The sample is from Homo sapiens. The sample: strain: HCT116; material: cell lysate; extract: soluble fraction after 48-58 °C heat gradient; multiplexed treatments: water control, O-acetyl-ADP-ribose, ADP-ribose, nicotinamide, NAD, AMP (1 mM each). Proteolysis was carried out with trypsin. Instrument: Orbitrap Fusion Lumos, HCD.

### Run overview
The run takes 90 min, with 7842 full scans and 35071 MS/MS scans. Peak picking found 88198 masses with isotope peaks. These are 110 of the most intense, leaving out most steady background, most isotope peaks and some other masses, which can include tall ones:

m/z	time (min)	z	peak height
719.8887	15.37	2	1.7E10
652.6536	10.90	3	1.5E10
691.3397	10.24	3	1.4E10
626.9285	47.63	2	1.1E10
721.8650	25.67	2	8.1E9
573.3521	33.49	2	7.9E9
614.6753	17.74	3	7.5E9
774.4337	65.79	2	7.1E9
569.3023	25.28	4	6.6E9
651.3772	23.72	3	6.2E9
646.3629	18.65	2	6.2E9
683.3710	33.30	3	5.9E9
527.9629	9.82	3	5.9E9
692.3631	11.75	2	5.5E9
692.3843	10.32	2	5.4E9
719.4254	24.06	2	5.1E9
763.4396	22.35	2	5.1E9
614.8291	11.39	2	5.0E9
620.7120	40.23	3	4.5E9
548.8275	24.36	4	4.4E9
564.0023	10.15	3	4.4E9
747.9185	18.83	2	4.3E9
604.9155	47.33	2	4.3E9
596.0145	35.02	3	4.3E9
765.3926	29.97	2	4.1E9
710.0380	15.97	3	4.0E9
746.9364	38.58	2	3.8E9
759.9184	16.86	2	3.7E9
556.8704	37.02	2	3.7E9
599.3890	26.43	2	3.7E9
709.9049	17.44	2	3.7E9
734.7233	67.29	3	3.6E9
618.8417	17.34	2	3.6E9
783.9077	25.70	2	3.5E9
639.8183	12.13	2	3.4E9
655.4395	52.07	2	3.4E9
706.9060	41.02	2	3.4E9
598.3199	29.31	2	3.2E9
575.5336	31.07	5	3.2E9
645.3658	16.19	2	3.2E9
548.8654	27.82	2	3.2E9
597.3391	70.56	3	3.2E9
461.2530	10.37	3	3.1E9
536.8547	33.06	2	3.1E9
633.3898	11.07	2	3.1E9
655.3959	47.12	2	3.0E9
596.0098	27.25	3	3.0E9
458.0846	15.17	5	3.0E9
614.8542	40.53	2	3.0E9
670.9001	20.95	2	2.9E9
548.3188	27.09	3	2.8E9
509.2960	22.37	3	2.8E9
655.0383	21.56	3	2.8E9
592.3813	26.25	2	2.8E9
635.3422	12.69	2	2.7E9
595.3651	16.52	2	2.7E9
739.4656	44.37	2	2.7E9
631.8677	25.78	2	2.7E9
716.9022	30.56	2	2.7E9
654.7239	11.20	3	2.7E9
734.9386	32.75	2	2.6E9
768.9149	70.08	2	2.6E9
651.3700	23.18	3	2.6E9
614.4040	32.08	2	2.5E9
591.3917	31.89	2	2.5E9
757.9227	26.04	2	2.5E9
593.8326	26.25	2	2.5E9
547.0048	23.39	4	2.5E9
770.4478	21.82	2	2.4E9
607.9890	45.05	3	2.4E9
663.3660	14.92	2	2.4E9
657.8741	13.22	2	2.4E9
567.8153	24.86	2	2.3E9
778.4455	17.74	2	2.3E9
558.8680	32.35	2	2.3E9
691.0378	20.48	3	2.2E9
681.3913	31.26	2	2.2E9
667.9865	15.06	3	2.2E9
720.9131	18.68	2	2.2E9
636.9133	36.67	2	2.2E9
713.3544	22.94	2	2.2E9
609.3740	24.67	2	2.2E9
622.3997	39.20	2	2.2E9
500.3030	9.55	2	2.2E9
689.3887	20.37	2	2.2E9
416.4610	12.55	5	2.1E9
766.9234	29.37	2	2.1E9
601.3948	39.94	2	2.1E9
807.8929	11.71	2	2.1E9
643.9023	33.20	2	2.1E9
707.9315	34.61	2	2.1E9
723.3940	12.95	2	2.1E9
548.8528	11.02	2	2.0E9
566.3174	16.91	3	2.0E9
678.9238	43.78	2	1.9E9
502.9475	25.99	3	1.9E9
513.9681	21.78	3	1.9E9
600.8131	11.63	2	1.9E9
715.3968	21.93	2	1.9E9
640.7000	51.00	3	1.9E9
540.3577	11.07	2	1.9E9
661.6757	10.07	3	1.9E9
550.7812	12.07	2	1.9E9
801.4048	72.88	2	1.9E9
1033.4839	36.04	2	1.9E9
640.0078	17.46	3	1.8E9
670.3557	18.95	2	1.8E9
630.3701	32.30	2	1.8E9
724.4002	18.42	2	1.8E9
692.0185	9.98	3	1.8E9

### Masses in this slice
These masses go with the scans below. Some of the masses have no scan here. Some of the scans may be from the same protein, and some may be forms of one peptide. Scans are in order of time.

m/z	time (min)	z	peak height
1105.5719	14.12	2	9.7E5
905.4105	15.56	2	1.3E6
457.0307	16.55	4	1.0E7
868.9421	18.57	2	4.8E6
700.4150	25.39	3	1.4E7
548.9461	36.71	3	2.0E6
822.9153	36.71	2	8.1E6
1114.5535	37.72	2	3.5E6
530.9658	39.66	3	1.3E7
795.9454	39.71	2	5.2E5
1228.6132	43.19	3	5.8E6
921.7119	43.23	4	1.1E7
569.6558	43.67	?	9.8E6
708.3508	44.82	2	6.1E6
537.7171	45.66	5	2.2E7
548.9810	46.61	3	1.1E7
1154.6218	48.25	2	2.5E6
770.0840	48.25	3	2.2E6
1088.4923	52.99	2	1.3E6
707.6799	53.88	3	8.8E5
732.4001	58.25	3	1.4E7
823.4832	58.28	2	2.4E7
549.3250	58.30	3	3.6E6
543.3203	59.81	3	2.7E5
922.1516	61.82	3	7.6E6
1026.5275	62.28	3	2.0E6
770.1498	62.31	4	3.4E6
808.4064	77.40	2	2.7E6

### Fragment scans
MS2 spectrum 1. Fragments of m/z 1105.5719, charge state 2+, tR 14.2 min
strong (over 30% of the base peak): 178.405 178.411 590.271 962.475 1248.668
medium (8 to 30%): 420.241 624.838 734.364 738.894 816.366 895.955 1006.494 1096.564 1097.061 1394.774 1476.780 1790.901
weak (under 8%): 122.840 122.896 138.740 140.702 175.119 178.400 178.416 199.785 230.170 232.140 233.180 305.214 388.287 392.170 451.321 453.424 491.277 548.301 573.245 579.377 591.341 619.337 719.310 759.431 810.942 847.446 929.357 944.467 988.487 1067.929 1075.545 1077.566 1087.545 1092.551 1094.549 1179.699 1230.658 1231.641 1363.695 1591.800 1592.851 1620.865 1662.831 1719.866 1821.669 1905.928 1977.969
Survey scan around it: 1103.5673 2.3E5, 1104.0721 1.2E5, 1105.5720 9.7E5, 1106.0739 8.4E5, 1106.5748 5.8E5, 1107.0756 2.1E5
Peptide: [+304.2071]-DAGADLDK[+304.2071]PEPTC[+57.0215]GR, firm
Source protein: NF-kappa-B inhibitor beta (NFKBIB, Q15653)
What each peak is:
y1	175.12
y2	232.14
intact tag	305.21
y3	392.17
b1	420.24
b2	491.28
b3	548.30
y5-NH3	573.25
y5	590.27
a4	591.34
b4	619.34
y8²⁺	624.84
y6	719.31
b5	734.36
y10²⁺	738.89
b10²⁺	810.94
y7	816.37
b6	847.45
y14²⁺	895.96
b7-H2O	944.47
b7	962.48
parent-H2O²⁺	1096.56
parent-NH3²⁺	1097.06
y8-H2O	1230.66
y8-NH3	1231.64
y8	1248.67
y9	1363.70
b8	1394.77
y10	1476.78
y11	1591.80
b10	1620.87
y12	1662.83
y13	1719.87
y14	1790.90

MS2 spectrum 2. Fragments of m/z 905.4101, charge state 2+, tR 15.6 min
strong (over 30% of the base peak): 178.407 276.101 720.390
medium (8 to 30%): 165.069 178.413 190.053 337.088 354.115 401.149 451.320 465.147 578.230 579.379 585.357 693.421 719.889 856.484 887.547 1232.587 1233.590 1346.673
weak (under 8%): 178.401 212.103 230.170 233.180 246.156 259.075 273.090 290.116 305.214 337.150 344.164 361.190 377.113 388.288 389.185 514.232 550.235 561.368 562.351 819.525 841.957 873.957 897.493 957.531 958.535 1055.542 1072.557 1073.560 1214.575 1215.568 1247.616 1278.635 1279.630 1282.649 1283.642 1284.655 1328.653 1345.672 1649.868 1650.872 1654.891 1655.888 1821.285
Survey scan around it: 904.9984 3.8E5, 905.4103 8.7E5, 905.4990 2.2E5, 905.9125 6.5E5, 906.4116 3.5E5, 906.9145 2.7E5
Peptide: [+42.0106]-M[+15.9949]M[+15.9949]QIC[+57.0215]DTYNQK[+304.2071], firm
Source protein: Mid1-interacting protein 1 (MID1IP1, Q9NPA3)
What each peak is:
b1	190.05
b2-CH4SO	273.09
intact tag	305.21
b2	337.09
internal C[+57.0215]DT	377.11
internal M[+15.9949]QI	389.19
b3-CH4SO	401.15
y1	451.32
b3	465.15
b4-CH4SO	514.23
a4	550.24
y2-H2O	561.37
y2-NH3	562.35
b4	578.23
y2	579.38
y3	693.42
y4	856.48
y5	957.53
y6	1072.56
y6 13C	1073.56
y7-H2O	1214.58
y7-NH3	1215.57
y7	1232.59
y8-NH3	1328.65
y8	1345.67

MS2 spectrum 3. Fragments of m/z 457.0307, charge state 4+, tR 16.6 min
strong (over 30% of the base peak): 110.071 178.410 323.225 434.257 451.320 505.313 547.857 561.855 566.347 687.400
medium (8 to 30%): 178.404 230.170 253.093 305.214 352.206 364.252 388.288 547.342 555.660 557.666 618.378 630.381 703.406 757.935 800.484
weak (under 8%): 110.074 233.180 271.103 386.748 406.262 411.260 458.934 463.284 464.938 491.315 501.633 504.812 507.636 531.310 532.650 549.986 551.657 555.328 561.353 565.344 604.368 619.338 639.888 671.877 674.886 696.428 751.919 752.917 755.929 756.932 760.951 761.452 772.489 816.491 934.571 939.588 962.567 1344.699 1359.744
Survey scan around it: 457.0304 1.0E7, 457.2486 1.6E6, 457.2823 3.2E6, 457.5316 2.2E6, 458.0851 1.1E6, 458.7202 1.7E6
Peptide: unidentified

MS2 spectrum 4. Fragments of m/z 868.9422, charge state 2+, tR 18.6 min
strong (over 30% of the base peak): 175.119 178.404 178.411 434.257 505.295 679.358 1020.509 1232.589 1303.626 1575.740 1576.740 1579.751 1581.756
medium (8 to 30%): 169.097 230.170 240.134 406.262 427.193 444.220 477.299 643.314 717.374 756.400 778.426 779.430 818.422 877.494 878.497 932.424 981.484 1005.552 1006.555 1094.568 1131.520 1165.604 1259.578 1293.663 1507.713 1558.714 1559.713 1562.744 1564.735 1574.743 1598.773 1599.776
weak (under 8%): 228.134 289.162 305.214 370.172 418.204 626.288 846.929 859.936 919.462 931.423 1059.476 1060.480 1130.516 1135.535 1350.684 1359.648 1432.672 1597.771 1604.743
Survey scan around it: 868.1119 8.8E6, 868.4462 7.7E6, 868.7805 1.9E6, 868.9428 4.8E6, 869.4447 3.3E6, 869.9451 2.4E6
Peptide: [+304.2071]-EAPDTYLAQGPDR, firm
Source protein: NF-kappa-B inhibitor beta (NFKBIB, Q15653)
What each peak is:
y1	175.12
intact tag	305.21
y3-NH3	370.17
a1	406.26
y4-NH3	427.19
b1	434.26
y4	444.22
a2	477.30
b2	505.30
y6-NH3	626.29
y6	643.31
b4	717.37
y7	756.40
b5	818.42
parent-H2O²⁺	859.94
y8	919.46
b6	981.48
y9	1020.51
b7	1094.57
y10	1135.54
b8	1165.60
y11	1232.59
b9	1293.66
y12	1303.63
b10	1350.68
Apparently also in the isolation window: [+304.2071]-TASDVVQPAAVQAQGQVNDENR (3+, m/z 867.78): y2 289.16, y3 418.20, b4 679.36, b5 778.43, b6 877.49, y8 931.42, b7 1005.55, y9 1059.48, y10 1130.52

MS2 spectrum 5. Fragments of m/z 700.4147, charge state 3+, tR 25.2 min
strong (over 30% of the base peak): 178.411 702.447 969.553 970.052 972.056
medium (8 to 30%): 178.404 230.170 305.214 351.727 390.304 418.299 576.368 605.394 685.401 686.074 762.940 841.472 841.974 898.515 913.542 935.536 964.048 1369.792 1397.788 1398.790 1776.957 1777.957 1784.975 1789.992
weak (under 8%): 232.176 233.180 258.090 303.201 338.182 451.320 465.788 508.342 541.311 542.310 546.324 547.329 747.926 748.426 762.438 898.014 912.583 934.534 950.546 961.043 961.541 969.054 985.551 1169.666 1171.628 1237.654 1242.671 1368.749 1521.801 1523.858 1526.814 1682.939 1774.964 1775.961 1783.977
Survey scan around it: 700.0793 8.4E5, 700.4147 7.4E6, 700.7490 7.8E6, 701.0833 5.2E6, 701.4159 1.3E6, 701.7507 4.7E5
Peptide: [+304.2071]-IGTPTRPC[+57.0215]PLPPGK[+304.2071], firm
Source protein: Epidermal growth factor receptor substrate 15 (EPS15, P42566)
What each peak is:
y3²⁺	303.20
intact tag	305.21
y4²⁺	351.73
a1	390.30
b1	418.30
y1	451.32
b6²⁺	465.79
y2	508.34
y12³⁺	542.31
b3	576.37
y3	605.39
y4	702.45
b11²⁺	747.93
b11²⁺ 13C	748.43
y11²⁺	762.44
y11²⁺ 13C	762.94
y13²⁺	841.47
y6	912.58
b6-NH3	913.54
y8	1169.67
a10	1369.79
b10	1397.79
b10 13C	1398.79
y11	1523.86

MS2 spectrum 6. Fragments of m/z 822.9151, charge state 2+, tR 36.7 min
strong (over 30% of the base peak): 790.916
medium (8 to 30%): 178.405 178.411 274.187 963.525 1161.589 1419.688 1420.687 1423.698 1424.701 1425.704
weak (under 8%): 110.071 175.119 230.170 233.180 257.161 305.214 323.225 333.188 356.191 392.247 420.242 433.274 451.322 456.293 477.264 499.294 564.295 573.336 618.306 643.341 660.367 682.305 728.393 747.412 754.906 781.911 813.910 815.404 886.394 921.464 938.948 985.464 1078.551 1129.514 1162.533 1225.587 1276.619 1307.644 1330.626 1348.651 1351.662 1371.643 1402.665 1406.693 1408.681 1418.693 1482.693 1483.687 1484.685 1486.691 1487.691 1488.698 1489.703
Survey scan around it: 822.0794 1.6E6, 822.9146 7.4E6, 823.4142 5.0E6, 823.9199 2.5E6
Peptide: [+304.2071]-DM[+15.9949]DGFVSGLEVR, firm
Source protein: Epidermal growth factor receptor substrate 15 (EPS15, P42566)
What each peak is:
y1	175.12
y2-NH3	257.16
y2	274.19
intact tag	305.21
a1	392.25
b1	420.24
y5	573.34
b3-CH4SO	618.31
y6-NH3	643.34
y6	660.37
b3	682.31
parent-CH4SO²⁺	790.92
parent-H2O²⁺	813.91
b5	886.39
b6-CH4SO	921.46
y9	963.53
b6	985.46
y10	1078.55
b8	1129.51
y11-CH4SO	1161.59
y11	1225.59
b10-CH4SO	1307.64
b10	1371.64

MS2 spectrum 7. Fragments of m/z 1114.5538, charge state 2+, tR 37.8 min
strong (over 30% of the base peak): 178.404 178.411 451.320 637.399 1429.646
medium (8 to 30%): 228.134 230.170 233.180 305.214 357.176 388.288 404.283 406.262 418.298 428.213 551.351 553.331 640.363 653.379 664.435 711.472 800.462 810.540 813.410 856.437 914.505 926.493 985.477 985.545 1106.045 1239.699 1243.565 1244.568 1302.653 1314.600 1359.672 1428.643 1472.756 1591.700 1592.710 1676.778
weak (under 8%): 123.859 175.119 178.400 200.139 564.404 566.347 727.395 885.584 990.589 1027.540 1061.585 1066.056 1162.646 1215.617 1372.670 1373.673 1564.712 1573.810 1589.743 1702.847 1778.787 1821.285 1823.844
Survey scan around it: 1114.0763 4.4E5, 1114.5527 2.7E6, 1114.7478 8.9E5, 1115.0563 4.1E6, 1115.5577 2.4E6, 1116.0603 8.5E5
Peptide: [+304.2071]-TFSSEEEEANYWK[+304.2071], firm
Source protein: Nuclear distribution protein nudE homolog 1 (NDE1, Q9NXR1)
What each peak is:
intact tag	305.21
b1	406.26
y1	451.32
b2	553.33
y2	637.40
b3	640.36
b4	727.40
y3	800.46
b5	856.44
y4	914.51
b6	985.48
y5	985.55
parent-NH3²⁺	1106.05
b8	1243.57
b8 13C	1244.57
b9	1314.60
y8	1372.67
y8 13C	1373.67
b10	1428.64
b10 13C	1429.65
b11	1591.70

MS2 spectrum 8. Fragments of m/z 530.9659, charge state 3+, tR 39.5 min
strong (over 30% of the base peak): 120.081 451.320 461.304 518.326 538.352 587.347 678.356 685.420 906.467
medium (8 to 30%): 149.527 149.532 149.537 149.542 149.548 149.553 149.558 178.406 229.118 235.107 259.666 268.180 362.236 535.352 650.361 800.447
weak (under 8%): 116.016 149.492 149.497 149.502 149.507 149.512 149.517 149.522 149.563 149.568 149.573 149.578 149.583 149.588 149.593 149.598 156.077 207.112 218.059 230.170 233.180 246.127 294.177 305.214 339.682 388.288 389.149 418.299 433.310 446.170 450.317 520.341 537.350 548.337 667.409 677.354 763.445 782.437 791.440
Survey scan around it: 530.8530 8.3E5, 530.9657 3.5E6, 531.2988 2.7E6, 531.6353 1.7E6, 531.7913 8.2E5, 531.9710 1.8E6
Peptide: [+304.2071]-GVGC[+57.0215]LDFSK[+304.2071], firm
Source protein: Echinoderm microtubule-associated protein-like 4 (EML4, Q9HC35)
What each peak is:
imm(F)	120.08
internal FS-CO	207.11
internal GC[+57.0215]	218.06
internal LD	229.12
internal FS	235.11
intact tag	305.21
b1	362.24
internal C[+57.0215]LD	389.15
a2	433.31
internal GC[+57.0215]LD	446.17
y1	451.32
b2	461.30
b3	518.33
y2-H2O	520.34
y2	538.35
a4	650.36
y3-H2O	667.41
b4	678.36
y3	685.42
a5	763.45
y4-H2O	782.44
b5	791.44
y4	800.45
b6	906.47

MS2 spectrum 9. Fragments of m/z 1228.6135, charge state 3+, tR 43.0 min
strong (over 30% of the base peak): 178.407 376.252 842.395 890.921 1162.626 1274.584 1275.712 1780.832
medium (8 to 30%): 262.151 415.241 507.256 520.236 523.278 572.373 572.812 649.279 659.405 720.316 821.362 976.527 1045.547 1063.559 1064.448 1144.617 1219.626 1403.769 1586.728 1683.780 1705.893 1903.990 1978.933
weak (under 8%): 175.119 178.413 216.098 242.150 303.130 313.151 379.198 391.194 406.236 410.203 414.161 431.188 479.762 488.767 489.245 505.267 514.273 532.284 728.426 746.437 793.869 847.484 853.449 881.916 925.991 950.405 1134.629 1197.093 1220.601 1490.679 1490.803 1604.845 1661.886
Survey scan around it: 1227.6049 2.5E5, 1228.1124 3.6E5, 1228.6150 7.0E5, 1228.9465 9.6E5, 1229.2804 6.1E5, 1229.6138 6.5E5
Peptide: [+304.2071]-APVSSTESVIQSNTPTPPPSQPLNETAEEESR, firm
Source protein: Echinoderm microtubule-associated protein-like 4 (EML4, Q9HC35)
What each peak is:
y1	175.12
internal QS	216.10
internal IQ	242.15
y2	262.15
internal SNT	303.13
internal NTP	313.15
b1	376.25
internal PPPS	379.20
y3	391.19
internal PPSQ	410.20
internal QSNT	431.19
internal PPPSQ	507.26
y4	520.24
b3	572.37
y5	649.28
b4	659.41
y6	720.32
b5-H2O	728.43
b5	746.44
y14²⁺	793.87
y7	821.36
y15²⁺	842.40
b6	847.48
y16-H2O²⁺	881.92
y16²⁺	890.92
y8	950.41
b7	976.53
b8-H2O	1045.55
b8	1063.56
y9	1064.45
a9	1134.63
b9-H2O	1144.62
b9	1162.63
y11	1274.58
b10	1275.71
b11	1403.77
b12	1490.80
y14	1586.73
b13	1604.85
y15	1683.78
b14	1705.89
y16	1780.83
b16	1903.99
y18	1978.93

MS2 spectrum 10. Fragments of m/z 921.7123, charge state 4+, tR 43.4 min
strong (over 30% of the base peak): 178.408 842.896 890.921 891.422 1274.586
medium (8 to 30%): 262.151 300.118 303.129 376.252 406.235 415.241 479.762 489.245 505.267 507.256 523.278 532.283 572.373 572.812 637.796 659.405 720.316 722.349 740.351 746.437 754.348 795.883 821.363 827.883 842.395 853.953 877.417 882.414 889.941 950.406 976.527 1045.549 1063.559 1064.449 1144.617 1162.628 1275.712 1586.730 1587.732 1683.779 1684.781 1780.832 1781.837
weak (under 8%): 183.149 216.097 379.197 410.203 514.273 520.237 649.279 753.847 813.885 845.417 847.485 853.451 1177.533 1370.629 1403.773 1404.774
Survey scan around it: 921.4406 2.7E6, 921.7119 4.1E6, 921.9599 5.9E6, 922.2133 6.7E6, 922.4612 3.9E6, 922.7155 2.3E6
Same neutral mass as scan 9, in a different charge state and at about the same time. The peaks in common include that scan's y8, y9, y11, y14, y15, y15²⁺, y16 and y16²⁺.
Peptide: [+304.2071]-APVSSTESVIQSNTPTPPPSQPLNETAEEESR, firm
Source protein: Echinoderm microtubule-associated protein-like 4 (EML4, Q9HC35)
What each peak is:
internal QS	216.10
y2	262.15
internal SNT	303.13
b1	376.25
internal PPPS	379.20
internal PPSQ	410.20
internal PPPSQ	507.26
y4	520.24
b3	572.37
y11²⁺	637.80
y5	649.28
b4	659.41
y6	720.32
b5	746.44
y7	821.36
y15²⁺	842.40
y15²⁺ 13C	842.90
b6	847.49
y16-NH3²⁺	882.41
y16²⁺	890.92
y16²⁺ 13C	891.42
y8	950.41
b7	976.53
b8-H2O	1045.55
b8	1063.56
y9	1064.45
b9-H2O	1144.62
b9	1162.63
y10	1177.53
y11	1274.59
b10	1275.71
b11	1403.77
b11 13C	1404.77
y14	1586.73
y14 13C	1587.73
y15	1683.78
y15 13C	1684.78
y16	1780.83
y16 13C	1781.84

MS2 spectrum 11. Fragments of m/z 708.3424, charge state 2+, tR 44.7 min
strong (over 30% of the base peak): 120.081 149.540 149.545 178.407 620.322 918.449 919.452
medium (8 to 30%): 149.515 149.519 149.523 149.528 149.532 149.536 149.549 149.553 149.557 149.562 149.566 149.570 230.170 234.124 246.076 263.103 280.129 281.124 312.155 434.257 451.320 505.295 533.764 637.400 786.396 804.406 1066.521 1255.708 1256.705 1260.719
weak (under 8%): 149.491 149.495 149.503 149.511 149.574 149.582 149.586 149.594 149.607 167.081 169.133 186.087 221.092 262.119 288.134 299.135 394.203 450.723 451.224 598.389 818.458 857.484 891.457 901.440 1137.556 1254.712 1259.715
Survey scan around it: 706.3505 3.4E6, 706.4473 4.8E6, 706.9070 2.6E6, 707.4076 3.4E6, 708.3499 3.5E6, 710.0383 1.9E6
Peptide: [+304.2071]-EADPSNFANF, firm
Source protein: Epidermal growth factor receptor substrate 15 (EPS15, P42566)
What each peak is:
imm(F)	120.08
y2-H2O	262.12
y2-NH3	263.10
y2	280.13
internal PSN-H2O	281.12
internal PSN	299.14
b1	434.26
b2	505.30
b3	620.32
b5-H2O	786.40
b5	804.41
b6	918.45

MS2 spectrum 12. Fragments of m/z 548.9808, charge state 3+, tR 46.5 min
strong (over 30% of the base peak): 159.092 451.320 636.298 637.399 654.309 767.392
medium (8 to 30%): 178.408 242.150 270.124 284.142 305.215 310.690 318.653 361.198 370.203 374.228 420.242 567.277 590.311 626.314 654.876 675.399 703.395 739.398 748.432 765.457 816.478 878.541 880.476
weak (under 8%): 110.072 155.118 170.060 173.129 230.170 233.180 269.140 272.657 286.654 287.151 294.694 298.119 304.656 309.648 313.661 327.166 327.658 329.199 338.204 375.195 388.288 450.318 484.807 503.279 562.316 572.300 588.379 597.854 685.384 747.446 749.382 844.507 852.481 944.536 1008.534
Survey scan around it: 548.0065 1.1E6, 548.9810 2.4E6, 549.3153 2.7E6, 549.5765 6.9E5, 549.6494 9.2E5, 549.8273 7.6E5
Peptide: [+304.2071]-DM[+15.9949]SIIQWK[+304.2071], firm
Source protein: Echinoderm microtubule-associated protein-like 4 (EML4, Q9HC35)
What each peak is:
imm(W)	159.09
internal IQ	242.15
intact tag	305.22
y2-NH3²⁺	310.69
b1	420.24
y1	451.32
b2-CH4SO	503.28
b2	567.28
b3-CH4SO	590.31
a3	626.31
b3-H2O	636.30
y2	637.40
b3	654.31
b4-CH4SO	703.40
a4	739.40
y3-H2O	747.45
y3-NH3	748.43
b4-H2O	749.38
y3	765.46
b4	767.39
b5-CH4SO	816.48
a5	852.48
y4	878.54
b5	880.48
b6-CH4SO	944.54
b6	1008.53

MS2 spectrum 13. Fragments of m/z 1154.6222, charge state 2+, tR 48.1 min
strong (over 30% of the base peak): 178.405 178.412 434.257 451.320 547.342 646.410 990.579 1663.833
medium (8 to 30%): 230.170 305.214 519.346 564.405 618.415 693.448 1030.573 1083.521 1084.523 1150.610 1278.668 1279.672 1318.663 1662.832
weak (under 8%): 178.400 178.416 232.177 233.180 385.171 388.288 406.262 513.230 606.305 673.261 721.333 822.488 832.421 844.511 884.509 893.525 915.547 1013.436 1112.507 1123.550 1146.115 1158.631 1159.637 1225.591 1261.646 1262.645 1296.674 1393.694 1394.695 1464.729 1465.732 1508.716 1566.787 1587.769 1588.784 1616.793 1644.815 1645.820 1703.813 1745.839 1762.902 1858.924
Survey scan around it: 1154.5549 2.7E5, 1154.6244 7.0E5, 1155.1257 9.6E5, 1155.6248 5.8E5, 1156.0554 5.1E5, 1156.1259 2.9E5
Peptide: [+304.2071]-ELVPTADQC[+57.0215]PAEELK[+304.2071], firm
Source protein: Zinc phosphodiesterase ELAC protein 1 (ELAC1, Q9H777)
What each peak is:
intact tag	305.21
internal PTAD	385.17
a1	406.26
b1	434.26
y1	451.32
internal PTADQ	513.23
a2	519.35
b2	547.34
y2	564.41
a3	618.42
b3	646.41
internal PTADQC[+57.0215]	673.26
y3	693.45
y4	822.49
b5	844.51
y5	893.53
b6	915.55
y6	990.58
b7	1030.57
parent-NH3²⁺	1146.12
y7	1150.61
b8	1158.63
y8-NH3	1261.65
y8-NH3 13C	1262.65
y8	1278.67
y8 13C	1279.67
b9	1318.66
y9	1393.69
y9 13C	1394.70
y10	1464.73
y10 13C	1465.73
y12-H2O	1644.82
y12-NH3	1645.82
y12	1662.83

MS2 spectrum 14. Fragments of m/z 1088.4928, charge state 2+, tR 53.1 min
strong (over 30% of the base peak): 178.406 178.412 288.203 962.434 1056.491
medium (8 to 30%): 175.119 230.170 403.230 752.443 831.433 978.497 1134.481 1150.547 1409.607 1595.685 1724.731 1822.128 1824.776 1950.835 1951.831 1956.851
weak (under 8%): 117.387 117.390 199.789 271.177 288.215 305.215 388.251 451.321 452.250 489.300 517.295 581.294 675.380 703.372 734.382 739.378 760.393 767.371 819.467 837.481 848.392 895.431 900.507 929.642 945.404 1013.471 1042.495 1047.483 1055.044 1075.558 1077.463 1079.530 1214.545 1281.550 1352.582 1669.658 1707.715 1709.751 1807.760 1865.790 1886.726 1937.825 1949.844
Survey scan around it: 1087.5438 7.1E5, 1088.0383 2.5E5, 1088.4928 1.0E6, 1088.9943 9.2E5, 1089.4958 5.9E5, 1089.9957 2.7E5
Peptide: [+304.2071]-M[+15.9949]EWGAFGDNGC[+57.0215]LDDIR, firm
Source protein: Hexokinase-1 (HK1, P19367)
What each peak is:
y1	175.12
y2-NH3	271.18
y2	288.20
intact tag	305.22
y3	403.23
b1	452.25
b2-CH4SO	517.30
b2	581.29
b3-CH4SO	703.37
a3	739.38
b4-CH4SO	760.39
b3	767.37
b5-CH4SO	831.43
y7	848.39
b5	895.43
y8-NH3	945.40
y8	962.43
b6-CH4SO	978.50
b6	1042.50
parent-CH4SO²⁺	1056.49
y9	1077.46
y10	1134.48
b8-CH4SO	1150.55
b8	1214.55
y11	1281.55
y12	1352.58
y13	1409.61
y14	1595.69
y15-NH3	1707.72
b13-CH4SO	1709.75
y15	1724.73
b14-CH4SO	1824.78

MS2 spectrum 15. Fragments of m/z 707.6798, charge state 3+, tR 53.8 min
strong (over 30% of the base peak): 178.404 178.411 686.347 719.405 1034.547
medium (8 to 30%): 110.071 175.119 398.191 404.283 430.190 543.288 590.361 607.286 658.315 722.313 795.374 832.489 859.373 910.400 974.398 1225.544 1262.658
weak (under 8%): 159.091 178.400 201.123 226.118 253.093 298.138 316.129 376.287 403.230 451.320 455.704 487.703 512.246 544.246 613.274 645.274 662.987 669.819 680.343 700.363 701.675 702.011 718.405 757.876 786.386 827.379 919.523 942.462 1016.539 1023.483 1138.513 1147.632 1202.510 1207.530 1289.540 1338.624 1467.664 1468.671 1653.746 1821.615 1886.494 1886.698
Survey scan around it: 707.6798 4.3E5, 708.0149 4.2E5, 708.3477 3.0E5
Peptide: [+304.2071]-VWELSDIDHDGM[+15.9949]LDR, firm
Source protein: Epidermal growth factor receptor substrate 15 (EPS15, P42566)
What each peak is:
imm(H)	110.07
imm(W)	159.09
y1	175.12
internal LS	201.12
internal DH	253.09
internal WE	316.13
a1	376.29
y7-CH4SO²⁺	398.19
y3	403.23
b1	404.28
y7²⁺	430.19
y8-CH4SO²⁺	455.70
y8²⁺	487.70
y9-CH4SO²⁺	512.25
y5-CH4SO	543.29
y9²⁺	544.25
b2	590.36
y5	607.29
y11-CH4SO²⁺	613.27
y11²⁺	645.27
y6-CH4SO	658.32
parent-CH4SO³⁺	686.35
b9²⁺	700.36
parent-H2O³⁺	701.68
parent-H2O³⁺ 13C	702.01
b3	719.41
y6	722.31
b10²⁺	757.88
b11²⁺	786.39
y7-CH4SO	795.37
b4	832.49
y7	859.37
y8-CH4SO	910.40
b5	919.52
y8	974.40
b6-H2O	1016.54
y9-CH4SO	1023.48
b6	1034.55
y10-CH4SO	1138.51
b7	1147.63
y10	1202.51
y11-CH4SO	1225.54
b8	1262.66
y11	1289.54
y12-CH4SO	1338.62
y13-CH4SO	1467.66
y13-CH4SO 13C	1468.67
y14-CH4SO	1653.75

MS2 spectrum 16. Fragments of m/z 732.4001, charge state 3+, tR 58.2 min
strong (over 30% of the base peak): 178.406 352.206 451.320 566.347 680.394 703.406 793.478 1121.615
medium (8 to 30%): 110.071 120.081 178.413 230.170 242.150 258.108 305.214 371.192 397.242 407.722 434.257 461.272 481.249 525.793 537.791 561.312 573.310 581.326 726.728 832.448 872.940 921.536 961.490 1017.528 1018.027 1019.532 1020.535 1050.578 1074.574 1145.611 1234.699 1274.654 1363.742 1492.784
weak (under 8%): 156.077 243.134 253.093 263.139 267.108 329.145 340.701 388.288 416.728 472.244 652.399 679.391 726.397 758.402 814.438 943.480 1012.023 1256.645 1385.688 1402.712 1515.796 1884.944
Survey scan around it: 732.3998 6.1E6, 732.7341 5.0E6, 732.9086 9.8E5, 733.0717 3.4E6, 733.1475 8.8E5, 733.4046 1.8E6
Peptide: [+304.2071]-EFVIQEALEEHDK[+304.2071], firm
Source protein: Reticulocalbin-2 (RCN2, Q14257)
What each peak is:
imm(H)	110.07
imm(F)	120.08
internal IQ	242.15
internal LE	243.13
internal HD	253.09
internal QE	258.11
internal EH	267.11
intact tag	305.21
internal QEA	329.15
y3²⁺	352.21
internal IQE	371.19
y4-H2O²⁺	407.72
y4²⁺	416.73
b1	434.26
y1	451.32
y5-H2O²⁺	472.24
y5²⁺	481.25
y6²⁺	537.79
y2	566.35
y7²⁺	573.31
b2	581.33
a3	652.40
b3	680.39
y3	703.41
parent-H2O³⁺	726.40
parent-NH3³⁺	726.73
y10²⁺	758.40
b4	793.48
y4-H2O	814.44
y4	832.45
b12²⁺	872.94
b5	921.54
y5-H2O	943.48
y5	961.49
b6	1050.58
y6	1074.57
b7	1121.62
y7	1145.61
b8	1234.70
y8-H2O	1256.65
y8	1274.65
b9	1363.74
y9-NH3	1385.69
y9	1402.71
b10	1492.78
y10	1515.80

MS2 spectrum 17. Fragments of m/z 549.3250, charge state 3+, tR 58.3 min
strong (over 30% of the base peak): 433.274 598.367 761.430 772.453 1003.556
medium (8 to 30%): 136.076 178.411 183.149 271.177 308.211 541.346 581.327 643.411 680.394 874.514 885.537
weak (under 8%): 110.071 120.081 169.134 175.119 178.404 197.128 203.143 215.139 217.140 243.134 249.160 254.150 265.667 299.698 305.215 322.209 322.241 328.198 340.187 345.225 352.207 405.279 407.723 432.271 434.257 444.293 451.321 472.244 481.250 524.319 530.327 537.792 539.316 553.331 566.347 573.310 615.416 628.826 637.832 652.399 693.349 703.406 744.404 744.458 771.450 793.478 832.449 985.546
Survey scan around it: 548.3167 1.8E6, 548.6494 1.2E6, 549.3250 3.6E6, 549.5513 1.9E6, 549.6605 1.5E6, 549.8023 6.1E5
Peptide: [+304.2071]-QPIEIYGPVGLR, firm
Source protein: Zinc phosphodiesterase ELAC protein 1 (ELAC1, Q9H777)
What each peak is:
imm(Y)	136.08
internal PV-CO	169.13
y1	175.12
internal PV	197.13
internal IE-CO	215.14
internal IE	243.13
internal GPV	254.15
y5²⁺	271.18
intact tag	305.22
y3-NH3	328.20
internal PIE	340.19
y3	345.23
a1	405.28
b1	433.27
y4	444.29
y5-NH3	524.32
b2	530.33
y5	541.35
y6	598.37
a3	615.42
b3	643.41
y7-NH3	744.40
a4	744.46
y7	761.43
b4	772.45
y8	874.51
b5	885.54
y9-H2O	985.55
y9	1003.56

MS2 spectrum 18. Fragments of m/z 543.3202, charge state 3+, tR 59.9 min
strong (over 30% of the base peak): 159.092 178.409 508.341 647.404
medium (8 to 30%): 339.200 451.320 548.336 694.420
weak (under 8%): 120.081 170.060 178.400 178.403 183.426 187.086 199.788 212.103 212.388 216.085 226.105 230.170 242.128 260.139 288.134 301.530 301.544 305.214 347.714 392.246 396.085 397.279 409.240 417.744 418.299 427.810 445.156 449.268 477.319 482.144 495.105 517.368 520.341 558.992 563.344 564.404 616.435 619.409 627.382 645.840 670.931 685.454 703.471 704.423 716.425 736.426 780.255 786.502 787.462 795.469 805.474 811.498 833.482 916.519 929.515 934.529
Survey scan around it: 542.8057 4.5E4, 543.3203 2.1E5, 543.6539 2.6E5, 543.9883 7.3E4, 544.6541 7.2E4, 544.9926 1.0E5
Peptide: [+304.2071]-SGVVWTWGK[+304.2071], firm
Source protein: E3 ubiquitin-protein ligase HERC2 (HERC2, O95714)
What each peak is:
imm(W)	159.09
internal WT-CO	260.14
internal WT	288.13
intact tag	305.21
y3-NH3²⁺	339.20
y3²⁺	347.71
b1	392.25
b2	449.27
y1	451.32
y2	508.34
a3	520.34
b3	548.34
a4	619.41
b4	647.40
y3	694.42
y4	795.47
b5	833.48
b6-H2O	916.52
b6	934.53

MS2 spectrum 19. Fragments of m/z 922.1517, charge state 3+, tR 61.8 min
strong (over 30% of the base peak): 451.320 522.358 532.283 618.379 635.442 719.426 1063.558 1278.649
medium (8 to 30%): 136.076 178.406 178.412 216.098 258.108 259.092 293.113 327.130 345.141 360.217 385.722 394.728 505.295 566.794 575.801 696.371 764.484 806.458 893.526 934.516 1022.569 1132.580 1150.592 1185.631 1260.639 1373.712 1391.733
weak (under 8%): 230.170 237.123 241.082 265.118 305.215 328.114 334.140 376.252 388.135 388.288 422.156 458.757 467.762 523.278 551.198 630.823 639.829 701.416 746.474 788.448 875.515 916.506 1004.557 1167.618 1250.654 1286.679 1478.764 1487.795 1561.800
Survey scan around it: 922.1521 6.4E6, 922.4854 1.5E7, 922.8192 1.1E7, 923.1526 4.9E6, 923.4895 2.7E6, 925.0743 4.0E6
Peptide: [+304.2071]-AELTSQESQISTYEEELAK[+304.2071], firm
Source protein: Epidermal growth factor receptor substrate 15 (EPS15, P42566)
What each peak is:
imm(Y)	136.08
internal SQ	216.10
internal TY-CO	237.12
internal EE-H2O	241.08
internal QE	258.11
internal EE	259.09
internal TY	265.12
internal YE	293.11
intact tag	305.22
internal SQE-H2O	327.13
internal SQE	345.14
b1	376.25
internal EEE	388.14
internal YEE	422.16
y1	451.32
b2	505.30
y2	522.36
internal YEEE	551.20
b3	618.38
y3	635.44
b4-H2O	701.42
b4	719.43
y4-H2O	746.47
y4	764.48
b5-H2O	788.45
b5	806.46
y5-H2O	875.52
y5	893.53
b6-H2O	916.51
b6	934.52
y6-H2O	1004.56
y6	1022.57
b7	1063.56
b8-H2O	1132.58
b8	1150.59
y7-H2O	1167.62
y7	1185.63
a9	1250.65
b9-H2O	1260.64
b9	1278.65
y8	1286.68
y9	1373.71
b10	1391.73
b11	1478.76
b12-H2O	1561.80

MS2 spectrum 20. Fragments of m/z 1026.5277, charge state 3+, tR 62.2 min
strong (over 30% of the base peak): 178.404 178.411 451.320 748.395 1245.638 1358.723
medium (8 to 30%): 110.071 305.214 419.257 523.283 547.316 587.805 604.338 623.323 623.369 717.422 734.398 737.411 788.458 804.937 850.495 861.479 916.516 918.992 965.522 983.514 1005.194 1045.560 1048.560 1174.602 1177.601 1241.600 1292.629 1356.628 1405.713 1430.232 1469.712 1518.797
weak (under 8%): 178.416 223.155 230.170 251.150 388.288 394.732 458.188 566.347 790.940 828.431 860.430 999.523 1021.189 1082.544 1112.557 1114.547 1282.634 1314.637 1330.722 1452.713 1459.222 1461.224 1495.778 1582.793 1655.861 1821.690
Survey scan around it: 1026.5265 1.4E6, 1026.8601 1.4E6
Peptide: [+304.2071]-NQGIAQEEALHLIDEM[+15.9949]DLNGDK[+304.2071], firm
Source protein: Reticulocalbin-2 (RCN2, Q14257)
What each peak is:
imm(H)	110.07
internal LH-CO	223.16
internal LH	251.15
intact tag	305.21
b1	419.26
y1	451.32
internal AQEE	458.19
b2	547.32
y2	566.35
b3	604.34
y3	623.37
b4	717.42
y4	737.41
b11²⁺	748.40
b5	788.46
b12²⁺	804.94
y12-CH4SO²⁺	828.43
y5	850.50
y12²⁺	860.43
b13²⁺	861.48
b6	916.52
b14²⁺	918.99
y6	965.52
b15²⁺	983.51
parent-CH4SO³⁺	1005.19
b7	1045.56
y7-CH4SO	1048.56
y7	1112.56
b17²⁺	1114.55
b8	1174.60
y8-CH4SO	1177.60
y8	1241.60
b9	1245.64
y9-CH4SO	1292.63
a10	1330.72
y9	1356.63
b10	1358.72
y10-CH4SO	1405.71
y10	1469.71
b11	1495.78
y11-CH4SO	1518.80
y11	1582.79
y12-CH4SO	1655.86

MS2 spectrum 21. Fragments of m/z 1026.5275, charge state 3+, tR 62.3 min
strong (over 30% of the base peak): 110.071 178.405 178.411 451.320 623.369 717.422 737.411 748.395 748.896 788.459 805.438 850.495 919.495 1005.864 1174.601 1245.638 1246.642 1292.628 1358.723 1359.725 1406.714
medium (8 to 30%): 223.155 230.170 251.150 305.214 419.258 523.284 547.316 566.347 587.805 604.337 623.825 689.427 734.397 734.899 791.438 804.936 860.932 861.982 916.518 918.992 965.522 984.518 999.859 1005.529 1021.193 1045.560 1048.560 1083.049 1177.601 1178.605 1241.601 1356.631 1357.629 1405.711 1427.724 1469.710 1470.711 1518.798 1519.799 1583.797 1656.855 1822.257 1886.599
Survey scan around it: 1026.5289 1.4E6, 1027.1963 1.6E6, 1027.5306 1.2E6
The same precursor as scan 20 and at about the same time. Shared peaks include that scan's y2, y3, y4, y5, y6, y8, y9 and y10.
Peptide: [+304.2071]-NQGIAQEEALHLIDEM[+15.9949]DLNGDK[+304.2071], firm
Source protein: Reticulocalbin-2 (RCN2, Q14257)
What each peak is:
imm(H)	110.07
internal LH-CO	223.16
internal LH	251.15
intact tag	305.21
b1	419.26
y1	451.32
b2	547.32
y2	566.35
b3	604.34
y3	623.37
a4	689.43
b4	717.42
y4	737.41
b11²⁺	748.40
b11²⁺ 13C	748.90
b5	788.46
b12²⁺	804.94
y5	850.50
b6	916.52
b14²⁺	918.99
y6	965.52
b7	1045.56
y7-CH4SO	1048.56
b8	1174.60
y8-CH4SO	1177.60
y8-CH4SO 13C	1178.61
y8	1241.60
b9	1245.64
b9 13C	1246.64
y9-CH4SO	1292.63
y9	1356.63
y9 13C	1357.63
b10	1358.72
b10 13C	1359.73
y10-CH4SO	1405.71
y10-CH4SO 13C	1406.71
y10	1469.71
y10 13C	1470.71
y11-CH4SO	1518.80
y11-CH4SO 13C	1519.80

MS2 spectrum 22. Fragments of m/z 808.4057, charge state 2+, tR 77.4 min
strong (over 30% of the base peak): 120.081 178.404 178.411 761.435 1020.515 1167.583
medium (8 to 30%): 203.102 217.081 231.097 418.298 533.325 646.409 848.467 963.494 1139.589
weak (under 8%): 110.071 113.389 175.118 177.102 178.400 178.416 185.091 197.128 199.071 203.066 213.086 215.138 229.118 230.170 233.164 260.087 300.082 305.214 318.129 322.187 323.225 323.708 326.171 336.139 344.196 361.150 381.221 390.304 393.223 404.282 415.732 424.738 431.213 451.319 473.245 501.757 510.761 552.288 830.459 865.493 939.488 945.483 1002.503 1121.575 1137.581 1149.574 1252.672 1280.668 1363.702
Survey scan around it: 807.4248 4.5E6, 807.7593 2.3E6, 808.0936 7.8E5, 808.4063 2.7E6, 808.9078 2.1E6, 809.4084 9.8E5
Peptide: [+304.2071]-IDLDSDGFLTES, firm
Source protein: Reticulocalbin-2 (RCN2, Q14257)
What each peak is:
imm(F)	120.08
internal LT-H2O	197.13
internal DS	203.07
internal TE-CO	203.10
internal TE-H2O	213.09
internal LT	215.14
y2-H2O	217.08
internal DL	229.12
internal TE	231.10
internal SDG	260.09
intact tag	305.21
y3-H2O	318.13
y3	336.14
a1	390.30
b1	418.30
y4-H2O	431.21
b2	533.33
b3	646.41
b4	761.44
b5-H2O	830.46
b5	848.47
b6-H2O	945.48
b6	963.49
b7-H2O	1002.50
b7	1020.52
a8	1139.59
b8-H2O	1149.57
b8	1167.58
a9	1252.67
b9	1280.67
b10-H2O	1363.70

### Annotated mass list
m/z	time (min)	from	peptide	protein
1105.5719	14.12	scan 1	[+304.2071]-DAGADLDK[+304.2071]PEPTC[+57.0215]GR	NFKBIB
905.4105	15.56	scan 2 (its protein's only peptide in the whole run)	[+42.0106]-M[+15.9949]M[+15.9949]QIC[+57.0215]DTYNQK[+304.2071]	MID1IP1 (rests on one peptide)
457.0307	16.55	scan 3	unknown	-
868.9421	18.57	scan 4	[+304.2071]-EAPDTYLAQGPDR	NFKBIB
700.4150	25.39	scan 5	[+304.2071]-IGTPTRPC[+57.0215]PLPPGK[+304.2071]	EPS15
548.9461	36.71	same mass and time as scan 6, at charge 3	[+304.2071]-DM[+15.9949]DGFVSGLEVR	EPS15
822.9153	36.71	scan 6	[+304.2071]-DM[+15.9949]DGFVSGLEVR	EPS15
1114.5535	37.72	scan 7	[+304.2071]-TFSSEEEEANYWK[+304.2071]	NDE1
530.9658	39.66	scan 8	[+304.2071]-GVGC[+57.0215]LDFSK[+304.2071]	EML4
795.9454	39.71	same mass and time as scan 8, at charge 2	[+304.2071]-GVGC[+57.0215]LDFSK[+304.2071]	EML4
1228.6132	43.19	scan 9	[+304.2071]-APVSSTESVIQSNTPTPPPSQPLNETAEEESR	EML4
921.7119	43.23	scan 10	[+304.2071]-APVSSTESVIQSNTPTPPPSQPLNETAEEESR	EML4
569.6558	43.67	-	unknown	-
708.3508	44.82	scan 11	[+304.2071]-EADPSNFANF	EPS15
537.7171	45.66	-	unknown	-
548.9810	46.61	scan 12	[+304.2071]-DM[+15.9949]SIIQWK[+304.2071]	EML4
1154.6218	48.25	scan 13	[+304.2071]-ELVPTADQC[+57.0215]PAEELK[+304.2071]	ELAC1
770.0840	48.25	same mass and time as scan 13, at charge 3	[+304.2071]-ELVPTADQC[+57.0215]PAEELK[+304.2071]	ELAC1
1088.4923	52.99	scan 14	[+304.2071]-M[+15.9949]EWGAFGDNGC[+57.0215]LDDIR	HK1
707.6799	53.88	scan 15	[+304.2071]-VWELSDIDHDGM[+15.9949]LDR	EPS15
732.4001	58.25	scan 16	[+304.2071]-EFVIQEALEEHDK[+304.2071]	RCN2
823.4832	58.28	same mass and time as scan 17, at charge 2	[+304.2071]-QPIEIYGPVGLR	ELAC1
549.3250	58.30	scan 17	[+304.2071]-QPIEIYGPVGLR	ELAC1
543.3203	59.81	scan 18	[+304.2071]-SGVVWTWGK[+304.2071]	HERC2
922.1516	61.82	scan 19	[+304.2071]-AELTSQESQISTYEEELAK[+304.2071]	EPS15
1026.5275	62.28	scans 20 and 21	[+304.2071]-NQGIAQEEALHLIDEM[+15.9949]DLNGDK[+304.2071]	RCN2
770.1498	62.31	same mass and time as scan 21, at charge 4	[+304.2071]-NQGIAQEEALHLIDEM[+15.9949]DLNGDK[+304.2071]	RCN2
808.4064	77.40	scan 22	[+304.2071]-IDLDSDGFLTES	RCN2

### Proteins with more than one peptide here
- Scans 1 and 4: 2 peptides of NF-kappa-B inhibitor beta (NFKBIB, Q15653). These scans cover residues 156-168 and 228-242 of its 356 residues.
- Scans 5, 6, 11, 15 and 19: 5 peptides of Epidermal growth factor receptor substrate 15 (EPS15, P42566). These scans cover residues 168-182, 238-249, 431-449, 775-788 and 837-846 of its 896 residues.
- Scans 8, 9, 10 and 12: 3 peptides of Echinoderm microtubule-associated protein-like 4 (EML4, Q9HC35). These scans cover residues 365-373, 856-863 and 884-915 of its 981 residues.
- Scans 13 and 17: 2 peptides of Zinc phosphodiesterase ELAC protein 1 (ELAC1, Q9H777). These scans cover residues 89-100 and 122-136 of its 363 residues.
- Scans 16, 20, 21 and 22: 3 peptides of Reticulocalbin-2 (RCN2, Q14257). These scans cover residues 73-84, 188-200 and 260-281 of its 317 residues.